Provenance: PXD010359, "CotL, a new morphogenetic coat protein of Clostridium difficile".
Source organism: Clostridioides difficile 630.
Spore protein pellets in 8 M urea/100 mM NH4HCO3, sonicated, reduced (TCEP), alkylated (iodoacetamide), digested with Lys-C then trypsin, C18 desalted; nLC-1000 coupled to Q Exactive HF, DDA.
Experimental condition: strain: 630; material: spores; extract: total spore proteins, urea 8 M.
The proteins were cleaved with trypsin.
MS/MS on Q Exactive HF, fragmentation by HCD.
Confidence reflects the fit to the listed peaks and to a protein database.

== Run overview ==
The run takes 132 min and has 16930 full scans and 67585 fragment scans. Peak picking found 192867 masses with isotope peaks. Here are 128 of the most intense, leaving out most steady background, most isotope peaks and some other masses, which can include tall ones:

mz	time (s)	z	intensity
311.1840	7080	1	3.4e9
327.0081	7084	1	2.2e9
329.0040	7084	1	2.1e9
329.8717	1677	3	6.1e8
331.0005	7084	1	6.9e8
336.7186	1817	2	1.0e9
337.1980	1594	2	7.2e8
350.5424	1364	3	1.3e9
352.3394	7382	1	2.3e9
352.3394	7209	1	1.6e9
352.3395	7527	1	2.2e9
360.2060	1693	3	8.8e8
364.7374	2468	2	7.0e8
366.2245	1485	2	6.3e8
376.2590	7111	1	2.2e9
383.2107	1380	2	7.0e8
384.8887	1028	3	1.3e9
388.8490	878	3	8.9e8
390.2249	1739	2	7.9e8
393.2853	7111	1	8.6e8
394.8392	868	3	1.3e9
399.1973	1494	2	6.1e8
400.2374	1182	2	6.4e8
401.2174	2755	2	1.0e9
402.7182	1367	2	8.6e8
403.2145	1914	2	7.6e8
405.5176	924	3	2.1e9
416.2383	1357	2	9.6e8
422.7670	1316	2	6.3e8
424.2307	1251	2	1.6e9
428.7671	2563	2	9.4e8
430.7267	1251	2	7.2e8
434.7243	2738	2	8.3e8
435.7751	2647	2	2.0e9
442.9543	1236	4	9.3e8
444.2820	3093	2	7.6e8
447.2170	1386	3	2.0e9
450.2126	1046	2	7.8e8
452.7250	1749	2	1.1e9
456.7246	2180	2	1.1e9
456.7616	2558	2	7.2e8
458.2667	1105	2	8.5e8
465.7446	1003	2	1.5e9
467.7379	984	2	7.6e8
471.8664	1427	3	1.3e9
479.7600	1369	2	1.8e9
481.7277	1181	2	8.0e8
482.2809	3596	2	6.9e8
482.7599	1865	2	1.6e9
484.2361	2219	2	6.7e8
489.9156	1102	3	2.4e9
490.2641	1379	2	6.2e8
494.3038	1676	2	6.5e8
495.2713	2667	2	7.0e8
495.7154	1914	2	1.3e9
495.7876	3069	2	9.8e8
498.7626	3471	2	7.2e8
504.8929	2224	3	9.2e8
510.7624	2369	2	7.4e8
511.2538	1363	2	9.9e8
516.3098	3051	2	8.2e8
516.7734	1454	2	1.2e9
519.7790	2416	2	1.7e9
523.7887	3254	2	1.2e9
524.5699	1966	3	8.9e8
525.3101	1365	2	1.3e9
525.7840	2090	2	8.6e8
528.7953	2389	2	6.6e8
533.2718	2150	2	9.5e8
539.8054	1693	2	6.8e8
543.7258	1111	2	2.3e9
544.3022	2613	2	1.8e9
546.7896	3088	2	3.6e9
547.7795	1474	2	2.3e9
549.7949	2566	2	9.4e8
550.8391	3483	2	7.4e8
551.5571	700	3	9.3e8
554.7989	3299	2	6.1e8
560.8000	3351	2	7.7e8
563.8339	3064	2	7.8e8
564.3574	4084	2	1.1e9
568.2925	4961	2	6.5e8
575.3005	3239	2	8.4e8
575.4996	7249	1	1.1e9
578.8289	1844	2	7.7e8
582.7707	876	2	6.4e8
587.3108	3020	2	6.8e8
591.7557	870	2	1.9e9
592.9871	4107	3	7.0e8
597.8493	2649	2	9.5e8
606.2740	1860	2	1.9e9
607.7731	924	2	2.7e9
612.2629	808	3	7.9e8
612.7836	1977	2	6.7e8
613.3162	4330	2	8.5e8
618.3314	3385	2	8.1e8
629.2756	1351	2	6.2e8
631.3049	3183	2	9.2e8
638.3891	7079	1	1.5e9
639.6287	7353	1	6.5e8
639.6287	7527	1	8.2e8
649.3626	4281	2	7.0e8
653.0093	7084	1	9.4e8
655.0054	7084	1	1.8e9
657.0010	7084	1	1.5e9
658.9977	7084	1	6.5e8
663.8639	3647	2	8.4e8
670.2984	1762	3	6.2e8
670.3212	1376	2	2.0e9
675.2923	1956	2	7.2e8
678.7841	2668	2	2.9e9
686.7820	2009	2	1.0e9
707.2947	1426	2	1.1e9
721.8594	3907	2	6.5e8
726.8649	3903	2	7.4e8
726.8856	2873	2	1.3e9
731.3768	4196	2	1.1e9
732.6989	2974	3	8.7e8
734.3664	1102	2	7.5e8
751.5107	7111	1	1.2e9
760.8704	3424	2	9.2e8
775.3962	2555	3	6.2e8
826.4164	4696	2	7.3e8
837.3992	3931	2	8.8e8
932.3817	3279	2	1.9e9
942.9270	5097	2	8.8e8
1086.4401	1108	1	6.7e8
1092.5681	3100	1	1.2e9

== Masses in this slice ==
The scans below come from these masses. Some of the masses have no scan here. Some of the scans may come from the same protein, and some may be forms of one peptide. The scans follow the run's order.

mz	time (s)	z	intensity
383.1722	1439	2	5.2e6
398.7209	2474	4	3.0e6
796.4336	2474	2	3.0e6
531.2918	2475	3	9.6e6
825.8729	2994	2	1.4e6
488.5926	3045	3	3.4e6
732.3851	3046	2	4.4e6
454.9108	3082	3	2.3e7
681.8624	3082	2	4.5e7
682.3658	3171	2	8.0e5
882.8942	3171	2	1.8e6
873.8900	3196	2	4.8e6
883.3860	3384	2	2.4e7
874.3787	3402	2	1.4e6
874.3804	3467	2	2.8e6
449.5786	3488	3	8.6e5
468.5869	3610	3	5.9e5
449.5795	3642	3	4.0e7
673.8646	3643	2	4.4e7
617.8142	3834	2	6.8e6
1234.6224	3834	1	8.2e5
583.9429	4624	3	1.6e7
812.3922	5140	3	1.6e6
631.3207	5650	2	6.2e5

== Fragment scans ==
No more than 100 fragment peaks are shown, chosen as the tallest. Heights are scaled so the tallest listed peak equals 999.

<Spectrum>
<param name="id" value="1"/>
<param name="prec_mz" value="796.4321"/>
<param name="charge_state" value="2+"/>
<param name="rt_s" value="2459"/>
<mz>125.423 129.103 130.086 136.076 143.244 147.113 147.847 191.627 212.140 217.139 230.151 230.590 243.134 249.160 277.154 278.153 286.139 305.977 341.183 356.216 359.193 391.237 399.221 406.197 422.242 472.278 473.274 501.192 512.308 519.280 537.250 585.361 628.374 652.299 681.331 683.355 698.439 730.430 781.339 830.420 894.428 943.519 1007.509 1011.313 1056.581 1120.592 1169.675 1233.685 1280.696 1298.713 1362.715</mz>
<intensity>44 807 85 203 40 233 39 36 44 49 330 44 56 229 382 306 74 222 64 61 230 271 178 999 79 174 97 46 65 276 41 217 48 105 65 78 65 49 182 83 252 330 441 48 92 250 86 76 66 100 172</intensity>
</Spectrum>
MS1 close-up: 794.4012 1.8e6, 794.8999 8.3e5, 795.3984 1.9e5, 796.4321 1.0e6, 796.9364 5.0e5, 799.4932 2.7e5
Assignments: 147.113 is y1, 422.242 is y3, 652.299 is y5, 781.339 is y6, 894.428 is y7, 1007.509 is y8, 1120.592 is y9, 1233.685 is y10, 1362.715 is y11, 230.151 is b2, 359.193 is b3, 472.278 is b4, 585.361 is b5, 698.439 is b6, 129.103 is y1-H2O, 130.086 is y1-NH3, 473.274 is y4-CH4SO, 830.420 is y7-CH4SO, 1169.675 is y10-CH4SO, 1298.713 is y11-CH4SO, 212.140 is b2-H2O, 341.183 is b3-H2O, 356.216 is int(ELI)
Peptide candidates: {"TKELIILEDDM[Oxidation]KK": "near certain"}
Source protein: Ferredoxin--NADP(+) reductase subunit alpha (CD630_15360, Q18C55)

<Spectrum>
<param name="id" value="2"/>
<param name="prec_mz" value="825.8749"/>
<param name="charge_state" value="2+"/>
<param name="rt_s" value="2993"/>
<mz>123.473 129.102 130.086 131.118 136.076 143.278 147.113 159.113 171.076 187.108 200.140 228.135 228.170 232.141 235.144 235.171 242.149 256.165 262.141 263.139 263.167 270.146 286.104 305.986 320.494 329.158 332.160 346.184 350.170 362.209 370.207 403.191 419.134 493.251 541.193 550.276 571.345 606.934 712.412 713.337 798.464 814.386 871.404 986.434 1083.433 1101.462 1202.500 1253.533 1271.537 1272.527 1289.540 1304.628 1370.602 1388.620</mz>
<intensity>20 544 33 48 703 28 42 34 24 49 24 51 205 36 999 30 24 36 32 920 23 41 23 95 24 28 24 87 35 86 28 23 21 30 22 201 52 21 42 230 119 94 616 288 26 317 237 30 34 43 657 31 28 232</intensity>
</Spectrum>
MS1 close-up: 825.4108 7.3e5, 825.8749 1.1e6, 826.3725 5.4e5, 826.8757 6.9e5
Assignments: 232.141 is y2, 346.184 is y3, 493.251 is y4, 550.276 is y5, 713.337 is y6, 814.386 is y7, 871.404 is y8, 986.434 is y9, 1202.500 is y11, 1289.540 is y12, 1388.620 is y13, 263.139 is b2, 362.209 is b3, 1101.462 is b10, 329.158 is y3-NH3, 1271.537 is y12-H2O, 1272.527 is y12-NH3, 1370.602 is y13-H2O, 235.144 is a2, 159.113 is int(VS-CO), 187.108 is int(VS), 332.160 is int(YVS-H2O), 350.170 is int(YVS), 136.076 is imm(Y)
Peptide candidates: {"VYVSTDDGTYGFNGR": "near certain"}
Source protein: Ferredoxin--NADP(+) reductase subunit alpha (CD630_15360, Q18C55)

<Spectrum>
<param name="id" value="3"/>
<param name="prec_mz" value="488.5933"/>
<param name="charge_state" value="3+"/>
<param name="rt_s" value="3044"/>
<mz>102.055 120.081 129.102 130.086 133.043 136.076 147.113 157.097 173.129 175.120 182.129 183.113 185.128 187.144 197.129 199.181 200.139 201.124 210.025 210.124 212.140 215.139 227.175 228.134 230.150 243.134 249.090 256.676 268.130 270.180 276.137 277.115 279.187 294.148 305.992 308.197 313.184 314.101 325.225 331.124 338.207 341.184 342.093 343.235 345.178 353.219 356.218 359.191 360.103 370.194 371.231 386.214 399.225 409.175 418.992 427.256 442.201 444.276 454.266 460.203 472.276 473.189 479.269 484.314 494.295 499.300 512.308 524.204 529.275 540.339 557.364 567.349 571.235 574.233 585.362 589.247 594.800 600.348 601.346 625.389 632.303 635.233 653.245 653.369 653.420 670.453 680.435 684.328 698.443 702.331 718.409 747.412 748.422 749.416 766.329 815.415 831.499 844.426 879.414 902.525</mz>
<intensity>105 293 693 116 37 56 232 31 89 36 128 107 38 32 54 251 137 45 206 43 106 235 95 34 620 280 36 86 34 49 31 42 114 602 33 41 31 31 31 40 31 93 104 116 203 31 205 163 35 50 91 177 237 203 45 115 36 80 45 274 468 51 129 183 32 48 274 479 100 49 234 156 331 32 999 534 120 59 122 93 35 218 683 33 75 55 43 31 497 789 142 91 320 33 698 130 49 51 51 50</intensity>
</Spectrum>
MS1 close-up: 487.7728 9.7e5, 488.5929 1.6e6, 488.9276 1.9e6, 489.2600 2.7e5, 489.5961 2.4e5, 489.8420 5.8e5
Relative to scan 1, this peptide measures about 128.09 Da lighter. The peaks in common include that scan's b2, b3, b4, b5, b6 and y1. Shifted by that mass: scan 1's y3 to 294.148 (y2 here), y5 to 524.204 (y4 here), y6 to 653.245 (y5 here), y7 to 766.329 (y6 here), y8 to 879.414 (y7 here).
Assignments: 147.113 is y1, 294.148 is y2, 409.175 is y3, 524.204 is y4, 653.245 is y5, 766.329 is y6, 879.414 is y7, 230.150 is b2, 359.191 is b3, 472.276 is b4, 585.362 is b5, 698.443 is b6, 129.102 is y1-H2O, 130.086 is y1-NH3, 276.137 is y2-H2O, 345.178 is y3-CH4SO, 460.203 is y4-CH4SO, 589.247 is y5-CH4SO, 635.233 is y5-H2O, 702.331 is y6-CH4SO, 815.415 is y7-CH4SO, 212.140 is b2-H2O, 341.184 is b3-H2O, 454.266 is b4-H2O, 567.349 is b5-H2O, 680.435 is b6-H2O, 557.364 is a5, 670.453 is a6, 338.207 is int(ELI-H2O), 342.093 is int(EDD-H2O), 353.219 is int(KEL-H2O), 356.218 is int(ELI), 360.103 is int(EDD), 371.231 is int(KEL), 473.189 is int(LEDD), 484.314 is int(KELI), 102.055 is imm(E)
Peptide candidates: {"TKELIILEDDM[Oxidation]K": "near certain"}
Source protein: Ferredoxin--NADP(+) reductase subunit alpha (CD630_15360, Q18C55)
Likely also present: QVFTLPNR (2+), giving 175.120 is y1, 228.134 is b2, 386.214 is y3, 499.300 is y4, 600.348 is y5, 747.412 is y6

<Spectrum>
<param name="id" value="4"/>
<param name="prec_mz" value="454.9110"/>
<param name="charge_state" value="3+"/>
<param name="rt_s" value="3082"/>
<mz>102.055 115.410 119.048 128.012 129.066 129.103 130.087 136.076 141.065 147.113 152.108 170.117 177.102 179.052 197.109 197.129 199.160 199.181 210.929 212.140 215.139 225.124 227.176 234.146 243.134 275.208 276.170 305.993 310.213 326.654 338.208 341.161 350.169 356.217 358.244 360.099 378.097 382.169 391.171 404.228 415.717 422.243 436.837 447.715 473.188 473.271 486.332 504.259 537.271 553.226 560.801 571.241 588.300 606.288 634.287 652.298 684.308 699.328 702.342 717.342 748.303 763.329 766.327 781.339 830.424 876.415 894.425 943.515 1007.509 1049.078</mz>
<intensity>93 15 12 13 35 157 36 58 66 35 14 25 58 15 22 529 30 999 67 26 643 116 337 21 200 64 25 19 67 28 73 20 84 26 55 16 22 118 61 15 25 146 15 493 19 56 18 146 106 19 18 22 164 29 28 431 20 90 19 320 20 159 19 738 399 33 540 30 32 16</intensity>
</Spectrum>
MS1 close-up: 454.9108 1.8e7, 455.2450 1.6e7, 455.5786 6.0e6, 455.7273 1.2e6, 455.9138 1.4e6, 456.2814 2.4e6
Compared with scan 1, this peptide measures about 229.14 Da lighter. Shared peaks include that scan's y1, y3, y5, y6, y7 and y8. Shifted by that mass: scan 1's b4 to 243.134 (b2 here), b5 to 356.217 (b3 here).
Assignments: 147.113 is y1, 275.208 is y2, 422.243 is y3, 537.271 is y4, 652.298 is y5, 326.654 is y5 2+, 781.339 is y6, 391.171 is y6 2+, 894.425 is y7, 447.715 is y7 2+, 1007.509 is y8, 504.259 is y8 2+, 560.801 is y9 2+, 243.134 is b2, 356.217 is b3, 129.103 is y1-H2O, 130.087 is y1-NH3, 358.244 is y3-CH4SO, 473.271 is y4-CH4SO, 588.300 is y5-CH4SO, 634.287 is y5-H2O, 717.342 is y6-CH4SO, 763.329 is y6-H2O, 382.169 is y6-H2O 2+, 830.424 is y7-CH4SO, 876.415 is y7-H2O, 415.717 is y7-CH4SO 2+, 943.515 is y8-CH4SO, 225.124 is b2-H2O, 338.208 is b3-H2O, 102.055 is a1, 215.139 is a2, 199.181 is int(LI-CO), 227.176 is int(LI), 378.097 is int(DDM[Oxidation]), 473.188 is int(LEDD)
Peptide candidates: {"ELIILEDDM[Oxidation]KK": "near certain"}
Source protein: Ferredoxin--NADP(+) reductase subunit alpha (CD630_15360, Q18C55)

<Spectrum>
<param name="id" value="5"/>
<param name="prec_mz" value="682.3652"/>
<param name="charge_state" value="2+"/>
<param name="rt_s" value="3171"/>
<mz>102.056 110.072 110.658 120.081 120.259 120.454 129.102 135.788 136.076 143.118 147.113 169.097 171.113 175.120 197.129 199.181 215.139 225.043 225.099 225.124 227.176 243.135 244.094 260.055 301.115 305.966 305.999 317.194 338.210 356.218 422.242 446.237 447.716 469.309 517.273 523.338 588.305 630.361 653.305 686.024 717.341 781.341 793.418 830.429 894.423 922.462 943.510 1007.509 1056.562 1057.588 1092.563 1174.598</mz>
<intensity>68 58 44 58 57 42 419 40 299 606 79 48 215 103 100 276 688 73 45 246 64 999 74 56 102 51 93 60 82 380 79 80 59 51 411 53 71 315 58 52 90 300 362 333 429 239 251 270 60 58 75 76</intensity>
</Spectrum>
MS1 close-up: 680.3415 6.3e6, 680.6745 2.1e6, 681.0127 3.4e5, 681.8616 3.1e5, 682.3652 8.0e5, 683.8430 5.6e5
Assignments: 147.113 is y1, 422.242 is y3, 781.341 is y6, 894.423 is y7, 447.716 is y7 2+, 1007.509 is y8, 243.135 is b2, 356.218 is b3, 129.102 is y1-H2O, 717.341 is y6-CH4SO, 830.429 is y7-CH4SO, 943.510 is y8-CH4SO, 225.124 is b2-H2O, 338.210 is b3-H2O, 102.056 is a1, 215.139 is a2, 199.181 is int(LI-CO), 227.176 is int(LI)
Peptide candidates: {"ELIILEDDM[Oxidation]KK isolated at M+1": "near certain"}
Source protein: Ferredoxin--NADP(+) reductase subunit alpha (CD630_15360, Q18C55)

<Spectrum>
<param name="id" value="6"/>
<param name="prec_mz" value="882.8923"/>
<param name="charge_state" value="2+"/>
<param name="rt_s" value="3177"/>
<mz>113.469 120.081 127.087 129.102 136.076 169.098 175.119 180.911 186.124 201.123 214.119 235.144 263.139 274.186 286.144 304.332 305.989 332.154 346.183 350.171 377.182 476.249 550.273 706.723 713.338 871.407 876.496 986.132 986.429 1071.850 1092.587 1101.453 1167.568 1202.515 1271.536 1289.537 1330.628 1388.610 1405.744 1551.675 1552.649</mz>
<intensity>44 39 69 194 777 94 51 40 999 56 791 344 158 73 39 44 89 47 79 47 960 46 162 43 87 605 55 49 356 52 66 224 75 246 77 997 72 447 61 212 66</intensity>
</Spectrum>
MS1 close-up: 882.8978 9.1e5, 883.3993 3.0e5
Relative to scan 2, this peptide measures about 114.03 Da heavier. The peaks in common include that scan's y3, y5, y6, y8, y9, y11, y12 and y13. Shifted by that mass: scan 2's b2 to 377.182 (b3 here), b3 to 476.249 (b4 here).
Assignments: 175.119 is y1, 346.183 is y3, 550.273 is y5, 713.338 is y6, 871.407 is y8, 986.429 is y9, 1101.453 is y10, 1202.515 is y11, 1289.537 is y12, 1388.610 is y13, 1551.675 is y14, 214.119 is b2, 377.182 is b3, 476.249 is b4, 1271.536 is y12-H2O, 186.124 is a2, 235.144 is int(VY-CO), 263.139 is int(VY), 350.171 is int(YVS), 120.081 is imm(F), 136.076 is imm(Y)
Peptide candidates: {"NVYVSTDDGTYGFNGR": "near certain"}
Source protein: Ferredoxin--NADP(+) reductase subunit alpha (CD630_15360, Q18C55)

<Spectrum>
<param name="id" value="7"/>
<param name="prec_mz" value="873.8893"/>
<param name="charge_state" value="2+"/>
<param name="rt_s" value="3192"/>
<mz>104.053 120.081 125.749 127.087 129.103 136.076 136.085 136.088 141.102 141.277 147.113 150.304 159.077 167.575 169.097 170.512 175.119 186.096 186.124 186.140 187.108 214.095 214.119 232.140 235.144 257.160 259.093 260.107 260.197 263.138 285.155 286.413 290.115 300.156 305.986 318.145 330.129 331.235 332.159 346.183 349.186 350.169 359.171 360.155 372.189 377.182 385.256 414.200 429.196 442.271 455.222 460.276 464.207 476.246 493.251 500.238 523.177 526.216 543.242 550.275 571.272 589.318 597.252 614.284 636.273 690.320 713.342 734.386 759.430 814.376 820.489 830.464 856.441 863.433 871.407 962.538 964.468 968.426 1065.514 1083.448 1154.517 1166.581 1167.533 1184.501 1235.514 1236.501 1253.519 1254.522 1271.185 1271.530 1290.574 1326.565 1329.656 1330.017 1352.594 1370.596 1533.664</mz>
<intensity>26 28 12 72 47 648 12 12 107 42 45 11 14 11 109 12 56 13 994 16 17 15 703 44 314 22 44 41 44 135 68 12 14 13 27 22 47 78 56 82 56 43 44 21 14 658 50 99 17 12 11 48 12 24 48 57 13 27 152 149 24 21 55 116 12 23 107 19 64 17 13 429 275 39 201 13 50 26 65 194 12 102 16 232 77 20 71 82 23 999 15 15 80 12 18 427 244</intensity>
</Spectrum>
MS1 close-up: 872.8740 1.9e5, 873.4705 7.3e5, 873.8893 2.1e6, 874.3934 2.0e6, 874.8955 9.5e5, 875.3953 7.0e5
Against scan 6, this peptide measures about 18.01 Da lighter. Recurring here: that scan's b2, b3, b4, y1, y3, y5, y6 and y8. Moved by the same mass: scan 6's y9 to 968.426, y10 to 1083.448, y11 to 1184.501, y12 to 1271.530, y13 to 1370.596.
Assignments: 175.119 is y1, 232.140 is y2, 346.183 is y3, 493.251 is y4, 550.275 is y5, 713.342 is y6, 814.376 is y7, 871.407 is y8, 968.426 is y9, 1083.448 is y10, 1184.501 is y11, 1271.530 is y12, 636.273 is y12 2+, 1370.596 is y13, 1533.664 is y14, 214.119 is b2, 377.182 is b3, 476.246 is b4, 1254.522 is b12, 1253.519 is y12-H2O, 1352.594 is y13-H2O, 359.171 is b3-H2O, 360.155 is b3-NH3, 186.124 is a2, 349.186 is a3, 159.077 is int(GT), 169.097 is int(VS-H2O), 187.108 is int(VS), 235.144 is int(VY-CO), 263.138 is int(VY), 332.159 is int(YVS-H2O), 350.169 is int(YVS), 120.081 is imm(F), 136.076 is imm(Y)
Peptide candidates: {"NVYVSTDD[Dehydrated]GTYGFNGR": "toss-up", "NVYVSTD[Dehydrated]DGTYGFNGR": "long shot"}
Source protein: Ferredoxin--NADP(+) reductase subunit alpha (CD630_15360, Q18C55)

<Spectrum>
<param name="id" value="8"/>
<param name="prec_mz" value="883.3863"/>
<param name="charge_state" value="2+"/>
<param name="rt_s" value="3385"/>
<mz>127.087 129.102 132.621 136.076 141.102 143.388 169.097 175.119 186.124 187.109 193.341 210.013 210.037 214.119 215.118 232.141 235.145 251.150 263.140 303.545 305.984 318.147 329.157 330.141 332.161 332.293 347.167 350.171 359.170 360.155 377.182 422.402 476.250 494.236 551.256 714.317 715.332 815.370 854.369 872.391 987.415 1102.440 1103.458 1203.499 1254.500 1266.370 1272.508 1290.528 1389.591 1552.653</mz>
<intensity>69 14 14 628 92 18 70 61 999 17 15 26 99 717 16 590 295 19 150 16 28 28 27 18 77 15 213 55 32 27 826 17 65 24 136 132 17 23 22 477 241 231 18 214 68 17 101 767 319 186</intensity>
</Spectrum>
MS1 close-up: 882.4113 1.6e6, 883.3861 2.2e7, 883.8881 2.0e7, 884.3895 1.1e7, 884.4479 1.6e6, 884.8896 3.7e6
Compared with scan 6, the neutral mass is about 0.99 Da heavier. Recurring here: that scan's b2, b3, b4 and y1. Shifted by that mass: that scan's y3 to 347.167, y5 to 551.256, y6 to 714.317, y8 to 872.391, y9 to 987.415.
Assignments: 175.119 is y1, 232.141 is y2, 347.167 is y3, 494.236 is y4, 551.256 is y5, 714.317 is y6, 815.370 is y7, 872.391 is y8, 987.415 is y9, 1102.440 is y10, 1203.499 is y11, 1290.528 is y12, 1389.591 is y13, 1552.653 is y14, 214.119 is b2, 377.182 is b3, 476.250 is b4, 329.157 is y3-H2O, 330.141 is y3-NH3, 1272.508 is y12-H2O, 359.170 is b3-H2O, 360.155 is b3-NH3, 186.124 is a2, 169.097 is int(VS-H2O), 187.109 is int(VS), 235.145 is int(VY-CO), 263.140 is int(VY), 332.161 is int(YVS-H2O), 350.171 is int(YVS), 136.076 is imm(Y)
Peptide candidates: {"NVYVSTDDGTYGFN[Deamidated]GR": "near certain"}
Source protein: Ferredoxin--NADP(+) reductase subunit alpha (CD630_15360, Q18C55)

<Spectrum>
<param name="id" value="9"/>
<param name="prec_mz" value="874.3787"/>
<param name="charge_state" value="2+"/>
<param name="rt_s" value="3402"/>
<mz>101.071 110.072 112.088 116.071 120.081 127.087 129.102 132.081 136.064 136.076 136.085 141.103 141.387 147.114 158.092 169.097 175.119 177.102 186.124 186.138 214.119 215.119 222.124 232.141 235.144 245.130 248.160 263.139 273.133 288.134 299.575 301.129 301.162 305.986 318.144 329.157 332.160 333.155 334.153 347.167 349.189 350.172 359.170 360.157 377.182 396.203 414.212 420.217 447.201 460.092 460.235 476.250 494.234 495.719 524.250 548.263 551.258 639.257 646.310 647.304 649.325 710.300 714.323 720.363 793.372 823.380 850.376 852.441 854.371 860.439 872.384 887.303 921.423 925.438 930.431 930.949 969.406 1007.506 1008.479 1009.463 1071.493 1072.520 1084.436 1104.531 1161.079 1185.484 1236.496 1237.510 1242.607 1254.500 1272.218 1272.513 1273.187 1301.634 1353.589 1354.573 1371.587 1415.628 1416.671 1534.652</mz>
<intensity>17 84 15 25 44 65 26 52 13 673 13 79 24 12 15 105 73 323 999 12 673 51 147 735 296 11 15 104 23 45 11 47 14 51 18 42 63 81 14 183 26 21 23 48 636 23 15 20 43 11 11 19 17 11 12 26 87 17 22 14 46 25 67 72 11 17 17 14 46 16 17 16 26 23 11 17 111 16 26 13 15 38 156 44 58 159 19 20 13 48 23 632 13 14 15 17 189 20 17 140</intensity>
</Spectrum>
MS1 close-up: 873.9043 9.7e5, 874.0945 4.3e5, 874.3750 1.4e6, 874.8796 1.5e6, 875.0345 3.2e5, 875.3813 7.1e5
Relative to scan 6, the neutral mass is about 17.03 Da lighter. The peaks in common include that scan's b2, b3, b4 and y1. Moved by the same mass: that scan's y3 to 329.157, y8 to 854.371, y9 to 969.406, y10 to 1084.436, y11 to 1185.484.
Assignments: 175.119 is y1, 232.141 is y2, 329.157 is y3, 854.371 is y8, 969.406 is y9, 1084.436 is y10, 1185.484 is y11, 1371.587 is y13, 1534.652 is y14, 214.119 is b2, 377.182 is b3, 476.250 is b4, 158.092 is y1-NH3, 1254.500 is y12-H2O, 359.170 is b3-H2O, 360.157 is b3-NH3, 647.304 is b6-NH3, 186.124 is a2, 349.189 is a3, 235.144 is int(VY-CO), 263.139 is int(VY), 332.160 is int(YVS-H2O), 350.172 is int(YVS), 112.088 is imm(R-NH3), 120.081 is imm(F), 136.076 is imm(Y)
Peptide candidates: {"NVYVSTDDGTYGFN[Ammonia-loss]GR": "likely"}
Source protein: Ferredoxin--NADP(+) reductase subunit alpha (CD630_15360, Q18C55), if the peptide is right

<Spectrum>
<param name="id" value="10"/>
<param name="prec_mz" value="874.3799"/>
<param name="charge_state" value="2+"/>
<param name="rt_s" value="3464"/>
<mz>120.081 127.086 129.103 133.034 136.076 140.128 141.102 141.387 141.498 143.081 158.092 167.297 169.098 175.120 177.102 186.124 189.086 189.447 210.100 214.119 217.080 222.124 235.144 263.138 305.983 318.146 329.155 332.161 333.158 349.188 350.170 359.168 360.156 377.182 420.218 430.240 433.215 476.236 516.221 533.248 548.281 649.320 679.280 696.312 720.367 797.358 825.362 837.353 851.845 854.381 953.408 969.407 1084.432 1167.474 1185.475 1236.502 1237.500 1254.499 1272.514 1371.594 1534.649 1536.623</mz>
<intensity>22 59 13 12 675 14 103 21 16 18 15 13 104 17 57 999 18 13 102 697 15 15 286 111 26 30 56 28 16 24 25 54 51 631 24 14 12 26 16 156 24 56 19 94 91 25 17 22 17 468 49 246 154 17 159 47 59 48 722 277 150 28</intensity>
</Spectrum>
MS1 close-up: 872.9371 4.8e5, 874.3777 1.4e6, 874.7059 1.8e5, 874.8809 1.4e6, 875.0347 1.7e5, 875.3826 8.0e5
Compared with scan 6, the neutral mass is about 17.02 Da lighter. Shared peaks include that scan's b2, b3 and y1. Moved by the same mass: that scan's y3 to 329.155, y5 to 533.248, y6 to 696.312, y8 to 854.381, y9 to 969.407.
Assignments: 175.120 is y1, 329.155 is y3, 533.248 is y5, 696.312 is y6, 797.358 is y7, 854.381 is y8, 969.407 is y9, 1084.432 is y10, 1185.475 is y11, 1371.594 is y13, 1534.649 is y14, 214.119 is b2, 377.182 is b3, 158.092 is y1-NH3, 516.221 is y5-NH3, 679.280 is y6-NH3, 837.353 is y8-NH3, 1167.474 is y11-H2O, 1254.499 is y12-H2O, 359.168 is b3-H2O, 360.156 is b3-NH3, 186.124 is a2, 349.188 is a3, 189.086 is int(ST), 217.080 is int(TD), 235.144 is int(VY-CO), 263.138 is int(VY), 332.161 is int(YVS-H2O), 350.170 is int(YVS), 120.081 is imm(F), 136.076 is imm(Y)
Peptide candidates: {"NVYVSTDDGTYGFN[Ammonia-loss]GR": "likely"}
Source protein: Ferredoxin--NADP(+) reductase subunit alpha (CD630_15360, Q18C55), if the peptide is right

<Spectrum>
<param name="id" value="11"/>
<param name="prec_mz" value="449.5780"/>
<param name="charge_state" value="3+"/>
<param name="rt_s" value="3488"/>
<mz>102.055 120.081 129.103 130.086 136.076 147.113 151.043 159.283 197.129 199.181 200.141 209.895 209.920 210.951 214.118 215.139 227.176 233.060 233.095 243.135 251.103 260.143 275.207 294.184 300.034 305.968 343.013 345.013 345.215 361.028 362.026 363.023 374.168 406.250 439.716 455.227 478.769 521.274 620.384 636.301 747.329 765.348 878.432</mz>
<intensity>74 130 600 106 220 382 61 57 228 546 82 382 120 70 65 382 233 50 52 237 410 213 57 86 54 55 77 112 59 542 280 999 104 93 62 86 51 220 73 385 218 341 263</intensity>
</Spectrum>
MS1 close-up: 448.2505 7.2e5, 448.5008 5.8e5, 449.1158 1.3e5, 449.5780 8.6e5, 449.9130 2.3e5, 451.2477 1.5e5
Relative to scan 4, the neutral mass is about 16.00 Da lighter. The peaks in common include that scan's b2, y1 and y2. Moved by the same mass: scan 4's y3 to 406.250, y4 to 521.274, y5 to 636.301, y6 to 765.348, y7 to 878.432.
Assignments: 147.113 is y1, 275.207 is y2, 406.250 is y3, 521.274 is y4, 636.301 is y5, 765.348 is y6, 878.432 is y7, 439.716 is y7 2+, 243.135 is b2, 129.103 is y1-H2O, 130.086 is y1-NH3, 747.329 is y6-H2O, 374.168 is y6-H2O 2+, 102.055 is a1, 215.139 is a2
Peptide candidates: {"ELIILEDDMKK": "near certain"}
Source protein: Ferredoxin--NADP(+) reductase subunit alpha (CD630_15360, Q18C55)

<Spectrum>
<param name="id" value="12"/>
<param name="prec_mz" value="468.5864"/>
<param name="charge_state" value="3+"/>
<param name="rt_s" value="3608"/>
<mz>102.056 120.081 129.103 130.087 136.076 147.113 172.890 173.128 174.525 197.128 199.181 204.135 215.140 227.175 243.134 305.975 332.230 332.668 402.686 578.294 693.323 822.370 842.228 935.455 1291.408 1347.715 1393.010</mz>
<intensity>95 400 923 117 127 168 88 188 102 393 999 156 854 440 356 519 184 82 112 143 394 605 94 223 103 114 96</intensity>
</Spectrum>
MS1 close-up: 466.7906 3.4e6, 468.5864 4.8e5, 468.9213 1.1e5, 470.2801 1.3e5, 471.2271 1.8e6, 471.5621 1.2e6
Compared with scan 11, the neutral mass is about 57.03 Da heavier. Recurring here: scan 11's b2 and y1. Moved by the same mass: scan 11's y2 to 332.230, y4 to 578.294, y5 to 693.323, y6 to 822.370, y7 to 935.455.
Assignments: 147.113 is y1, 332.230 is y2, 578.294 is y4, 693.323 is y5, 822.370 is y6, 935.455 is y7, 243.134 is b2, 129.103 is y1-H2O, 130.087 is y1-NH3, 402.686 is y6-H2O 2+, 102.056 is a1, 215.140 is a2, 199.181 is int(LI-CO), 227.175 is int(LI)
Peptide candidates: {"ELIILEDDMK[Carbamidomethyl]K": "likely"}
Source protein: Ferredoxin--NADP(+) reductase subunit alpha (CD630_15360, Q18C55), if the peptide is right

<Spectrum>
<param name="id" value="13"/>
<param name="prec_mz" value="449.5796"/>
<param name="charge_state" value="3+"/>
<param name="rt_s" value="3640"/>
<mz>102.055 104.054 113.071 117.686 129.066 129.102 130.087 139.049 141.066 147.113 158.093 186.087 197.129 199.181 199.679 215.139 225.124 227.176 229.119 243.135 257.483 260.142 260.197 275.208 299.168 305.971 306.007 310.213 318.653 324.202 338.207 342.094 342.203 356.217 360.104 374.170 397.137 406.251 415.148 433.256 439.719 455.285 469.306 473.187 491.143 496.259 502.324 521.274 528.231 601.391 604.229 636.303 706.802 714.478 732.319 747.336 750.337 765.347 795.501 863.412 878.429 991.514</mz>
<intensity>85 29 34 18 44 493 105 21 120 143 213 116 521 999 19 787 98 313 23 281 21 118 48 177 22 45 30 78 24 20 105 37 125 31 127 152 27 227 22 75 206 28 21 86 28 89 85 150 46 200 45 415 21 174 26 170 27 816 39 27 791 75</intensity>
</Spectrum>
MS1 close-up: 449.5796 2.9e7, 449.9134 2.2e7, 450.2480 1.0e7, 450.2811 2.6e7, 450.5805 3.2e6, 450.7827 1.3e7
The same precursor as scan 11, but 3 min later. The peaks in common include that scan's y1, y2, y3, y4, y5, y6, y7 and y7 2+.
Assignments: 147.113 is y1, 275.208 is y2, 406.251 is y3, 521.274 is y4, 636.303 is y5, 318.653 is y5 2+, 765.347 is y6, 878.429 is y7, 439.719 is y7 2+, 991.514 is y8, 496.259 is y8 2+, 243.135 is b2, 356.217 is b3, 469.306 is b4, 129.102 is y1-H2O, 130.087 is y1-NH3, 747.336 is y6-H2O, 374.170 is y6-H2O 2+, 225.124 is b2-H2O, 338.207 is b3-H2O, 102.055 is a1, 215.139 is a2, 199.181 is int(LI-CO), 227.176 is int(LI), 260.142 is int(MK), 342.094 is int(EDD-H2O), 360.104 is int(EDD), 473.187 is int(LEDD), 491.143 is int(EDDM), 104.054 is imm(M)
Peptide candidates: {"ELIILEDDMKK": "near certain"}
Source protein: Ferredoxin--NADP(+) reductase subunit alpha (CD630_15360, Q18C55)

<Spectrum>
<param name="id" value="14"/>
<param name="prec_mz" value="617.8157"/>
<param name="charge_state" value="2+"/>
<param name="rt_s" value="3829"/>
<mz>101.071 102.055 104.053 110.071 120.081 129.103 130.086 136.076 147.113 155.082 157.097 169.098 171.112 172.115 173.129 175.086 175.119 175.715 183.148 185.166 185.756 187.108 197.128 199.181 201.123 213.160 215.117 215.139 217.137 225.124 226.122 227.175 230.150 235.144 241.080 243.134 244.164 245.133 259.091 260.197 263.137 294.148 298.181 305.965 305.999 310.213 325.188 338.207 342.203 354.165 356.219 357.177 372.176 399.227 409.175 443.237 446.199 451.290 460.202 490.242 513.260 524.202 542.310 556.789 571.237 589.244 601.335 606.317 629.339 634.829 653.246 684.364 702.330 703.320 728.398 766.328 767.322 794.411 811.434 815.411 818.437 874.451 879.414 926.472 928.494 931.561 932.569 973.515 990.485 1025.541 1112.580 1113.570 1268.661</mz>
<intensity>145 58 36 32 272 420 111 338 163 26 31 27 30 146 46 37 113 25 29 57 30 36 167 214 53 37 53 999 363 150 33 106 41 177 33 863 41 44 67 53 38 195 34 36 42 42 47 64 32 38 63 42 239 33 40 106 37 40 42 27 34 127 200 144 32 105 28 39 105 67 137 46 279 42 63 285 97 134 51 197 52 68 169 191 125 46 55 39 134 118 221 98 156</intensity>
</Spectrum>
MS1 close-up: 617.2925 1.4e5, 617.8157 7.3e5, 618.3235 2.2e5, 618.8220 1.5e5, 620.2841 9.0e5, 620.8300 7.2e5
Against scan 4, the neutral mass is about 128.09 Da lighter. Shared peaks include scan 4's b2, b3 and y1. Shifted by that mass: scan 4's y3 to 294.148 (y2 here), y4 to 409.175 (y3 here), y5 to 524.202 (y4 here), y6 to 653.246 (y5 here), y7 to 766.328 (y6 here).
Assignments: 147.113 is y1, 294.148 is y2, 409.175 is y3, 524.202 is y4, 653.246 is y5, 766.328 is y6, 879.414 is y7, 243.134 is b2, 356.219 is b3, 129.103 is y1-H2O, 130.086 is y1-NH3, 230.150 is y2-CH4SO, 460.202 is y4-CH4SO, 589.244 is y5-CH4SO, 702.330 is y6-CH4SO, 815.411 is y7-CH4SO, 928.494 is y8-CH4SO, 225.124 is b2-H2O, 338.207 is b3-H2O, 451.290 is b4-H2O, 102.055 is a1, 215.139 is a2, 104.053 is imm(M)
Peptide candidates: {"ELIILEDDM[Oxidation]K": "near certain"}
Source protein: Ferredoxin--NADP(+) reductase subunit alpha (CD630_15360, Q18C55)

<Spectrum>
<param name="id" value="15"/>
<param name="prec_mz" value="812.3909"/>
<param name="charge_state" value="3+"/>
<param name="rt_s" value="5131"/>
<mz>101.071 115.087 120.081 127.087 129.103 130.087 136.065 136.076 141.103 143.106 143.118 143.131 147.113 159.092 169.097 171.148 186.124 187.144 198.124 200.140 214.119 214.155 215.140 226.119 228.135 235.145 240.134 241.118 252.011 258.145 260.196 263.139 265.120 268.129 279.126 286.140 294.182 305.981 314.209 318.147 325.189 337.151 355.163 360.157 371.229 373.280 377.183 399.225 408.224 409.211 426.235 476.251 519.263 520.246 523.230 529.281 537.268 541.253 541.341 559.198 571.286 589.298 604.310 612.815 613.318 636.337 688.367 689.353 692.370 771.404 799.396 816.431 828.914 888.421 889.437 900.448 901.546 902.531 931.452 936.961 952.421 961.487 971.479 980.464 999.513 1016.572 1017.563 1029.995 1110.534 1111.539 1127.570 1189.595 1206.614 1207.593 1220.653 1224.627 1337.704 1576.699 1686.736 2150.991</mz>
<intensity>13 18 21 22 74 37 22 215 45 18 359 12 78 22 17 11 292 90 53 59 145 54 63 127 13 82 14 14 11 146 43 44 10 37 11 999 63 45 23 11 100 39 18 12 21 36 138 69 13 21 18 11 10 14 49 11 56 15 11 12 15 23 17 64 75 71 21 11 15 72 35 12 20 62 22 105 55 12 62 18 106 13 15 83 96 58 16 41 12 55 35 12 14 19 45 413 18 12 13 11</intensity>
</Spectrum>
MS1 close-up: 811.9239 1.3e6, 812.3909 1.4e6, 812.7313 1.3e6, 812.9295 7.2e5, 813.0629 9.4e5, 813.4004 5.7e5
Compared with scan 8, this peptide measures about 669.39 Da heavier. The peaks in common include that scan's b2, b3 and b4. Shifted by that mass: scan 8's y2 to 901.546 (y8 here), y3 to 1016.572 (y9 here), y5 to 1220.653 (y11 here).
Assignments: 147.113 is y1, 260.196 is y2, 373.280 is y3, 187.144 is y3 2+, 901.546 is y8, 1016.572 is y9, 1220.653 is y11, 692.370 is y12 2+, 771.404 is y14 2+, 828.914 is y15 2+, 936.961 is y17 2+, 980.464 is y18 2+, 1029.995 is y19 2+, 1111.539 is y20 2+, 214.119 is b2, 377.183 is b3, 476.251 is b4, 129.103 is y1-H2O, 130.087 is y1-NH3, 360.157 is b3-NH3, 186.124 is a2, 120.081 is imm(F), 136.076 is imm(Y)
Peptide candidates: {"NVYVSTDDGTYGFN[Deamidated]GRVTDLLK": "very likely"}
Source protein: Ferredoxin--NADP(+) reductase subunit alpha (CD630_15360, Q18C55)

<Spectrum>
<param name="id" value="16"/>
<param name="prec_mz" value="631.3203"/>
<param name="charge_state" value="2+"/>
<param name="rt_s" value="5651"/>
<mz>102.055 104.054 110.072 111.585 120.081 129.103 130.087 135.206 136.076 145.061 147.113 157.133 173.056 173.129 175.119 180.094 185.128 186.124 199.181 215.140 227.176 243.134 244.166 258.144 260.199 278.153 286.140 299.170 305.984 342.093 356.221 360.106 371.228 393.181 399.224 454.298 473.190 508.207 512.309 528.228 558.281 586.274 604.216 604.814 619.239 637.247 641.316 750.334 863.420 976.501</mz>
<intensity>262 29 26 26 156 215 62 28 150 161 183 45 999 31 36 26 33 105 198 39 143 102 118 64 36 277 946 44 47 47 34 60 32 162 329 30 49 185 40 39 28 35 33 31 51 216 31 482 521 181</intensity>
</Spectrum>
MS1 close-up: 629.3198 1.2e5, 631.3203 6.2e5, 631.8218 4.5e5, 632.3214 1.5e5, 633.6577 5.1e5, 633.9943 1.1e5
Assignments: 147.113 is y1, 278.153 is y2, 393.181 is y3, 508.207 is y4, 637.247 is y5, 750.334 is y6, 863.420 is y7, 976.501 is y8, 173.056 is b1, 286.140 is b2, 399.224 is b3, 512.309 is b4, 129.103 is y1-H2O, 130.087 is y1-NH3, 619.239 is y5-H2O, 145.061 is a1, 258.144 is a2, 371.228 is a3, 199.181 is int(LI-CO), 215.140 is int(LE-CO), 227.176 is int(LI), 243.134 is int(LE), 342.093 is int(EDD-H2O), 356.221 is int(ILE), 360.106 is int(EDD), 473.190 is int(LEDD), 102.055 is imm(E), 104.054 is imm(M)
Peptide candidates: {"[Carbamyl]-ELIILEDDMK": "very likely"}
Source protein: Ferredoxin--NADP(+) reductase subunit alpha (CD630_15360, Q18C55)

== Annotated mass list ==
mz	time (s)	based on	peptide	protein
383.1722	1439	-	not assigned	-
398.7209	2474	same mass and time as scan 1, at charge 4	TKELIILEDDM[Oxidation]KK	Ferredoxin--NADP(+) reductase subunit alpha (Q18C55)
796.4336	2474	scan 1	TKELIILEDDM[Oxidation]KK	Ferredoxin--NADP(+) reductase subunit alpha (Q18C55)
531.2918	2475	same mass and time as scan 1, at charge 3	TKELIILEDDM[Oxidation]KK	Ferredoxin--NADP(+) reductase subunit alpha (Q18C55)
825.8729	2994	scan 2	VYVSTDDGTYGFNGR	Ferredoxin--NADP(+) reductase subunit alpha (Q18C55)
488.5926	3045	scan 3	TKELIILEDDM[Oxidation]K	Ferredoxin--NADP(+) reductase subunit alpha (Q18C55)
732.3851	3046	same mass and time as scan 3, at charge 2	TKELIILEDDM[Oxidation]K	Ferredoxin--NADP(+) reductase subunit alpha (Q18C55)
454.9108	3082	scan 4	ELIILEDDM[Oxidation]KK	Ferredoxin--NADP(+) reductase subunit alpha (Q18C55)
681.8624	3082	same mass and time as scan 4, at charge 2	ELIILEDDM[Oxidation]KK	Ferredoxin--NADP(+) reductase subunit alpha (Q18C55)
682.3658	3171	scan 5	ELIILEDDM[Oxidation]KK isolated at M+1	Ferredoxin--NADP(+) reductase subunit alpha (Q18C55)
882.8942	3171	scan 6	NVYVSTDDGTYGFNGR	Ferredoxin--NADP(+) reductase subunit alpha (Q18C55)
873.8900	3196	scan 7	NVYVSTDD[Dehydrated]GTYGFNGR (site uncertain)	Ferredoxin--NADP(+) reductase subunit alpha (Q18C55)
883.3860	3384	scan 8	NVYVSTDDGTYGFN[Deamidated]GR	Ferredoxin--NADP(+) reductase subunit alpha (Q18C55)
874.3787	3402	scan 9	NVYVSTDDGTYGFN[Ammonia-loss]GR (uncertain)	Ferredoxin--NADP(+) reductase subunit alpha (Q18C55), if the peptide is right
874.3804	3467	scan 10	NVYVSTDDGTYGFN[Ammonia-loss]GR (uncertain)	Ferredoxin--NADP(+) reductase subunit alpha (Q18C55), if the peptide is right
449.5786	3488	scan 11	ELIILEDDMKK	Ferredoxin--NADP(+) reductase subunit alpha (Q18C55)
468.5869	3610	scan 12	ELIILEDDMK[Carbamidomethyl]K (uncertain)	Ferredoxin--NADP(+) reductase subunit alpha (Q18C55), if the peptide is right
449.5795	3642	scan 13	ELIILEDDMKK	Ferredoxin--NADP(+) reductase subunit alpha (Q18C55)
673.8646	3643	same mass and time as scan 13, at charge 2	ELIILEDDMKK	Ferredoxin--NADP(+) reductase subunit alpha (Q18C55)
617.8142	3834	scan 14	ELIILEDDM[Oxidation]K	Ferredoxin--NADP(+) reductase subunit alpha (Q18C55)
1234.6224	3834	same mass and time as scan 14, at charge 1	ELIILEDDM[Oxidation]K	Ferredoxin--NADP(+) reductase subunit alpha (Q18C55)
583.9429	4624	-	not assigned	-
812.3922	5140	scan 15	NVYVSTDDGTYGFN[Deamidated]GRVTDLLK	Ferredoxin--NADP(+) reductase subunit alpha (Q18C55)
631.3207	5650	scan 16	[Carbamyl]-ELIILEDDMK	Ferredoxin--NADP(+) reductase subunit alpha (Q18C55)

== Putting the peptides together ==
- Scans 1, 2, 3, 4, 5, 6, 7, 8, 11, 13, 14, 15 and 16: 7 peptides of Ferredoxin--NADP(+) reductase subunit alpha (CD630_15360, Q18C55). These scans cover residues 143-155 and 159-180 of its 297 residues. Scans 9, 10 and 12 may belong here too.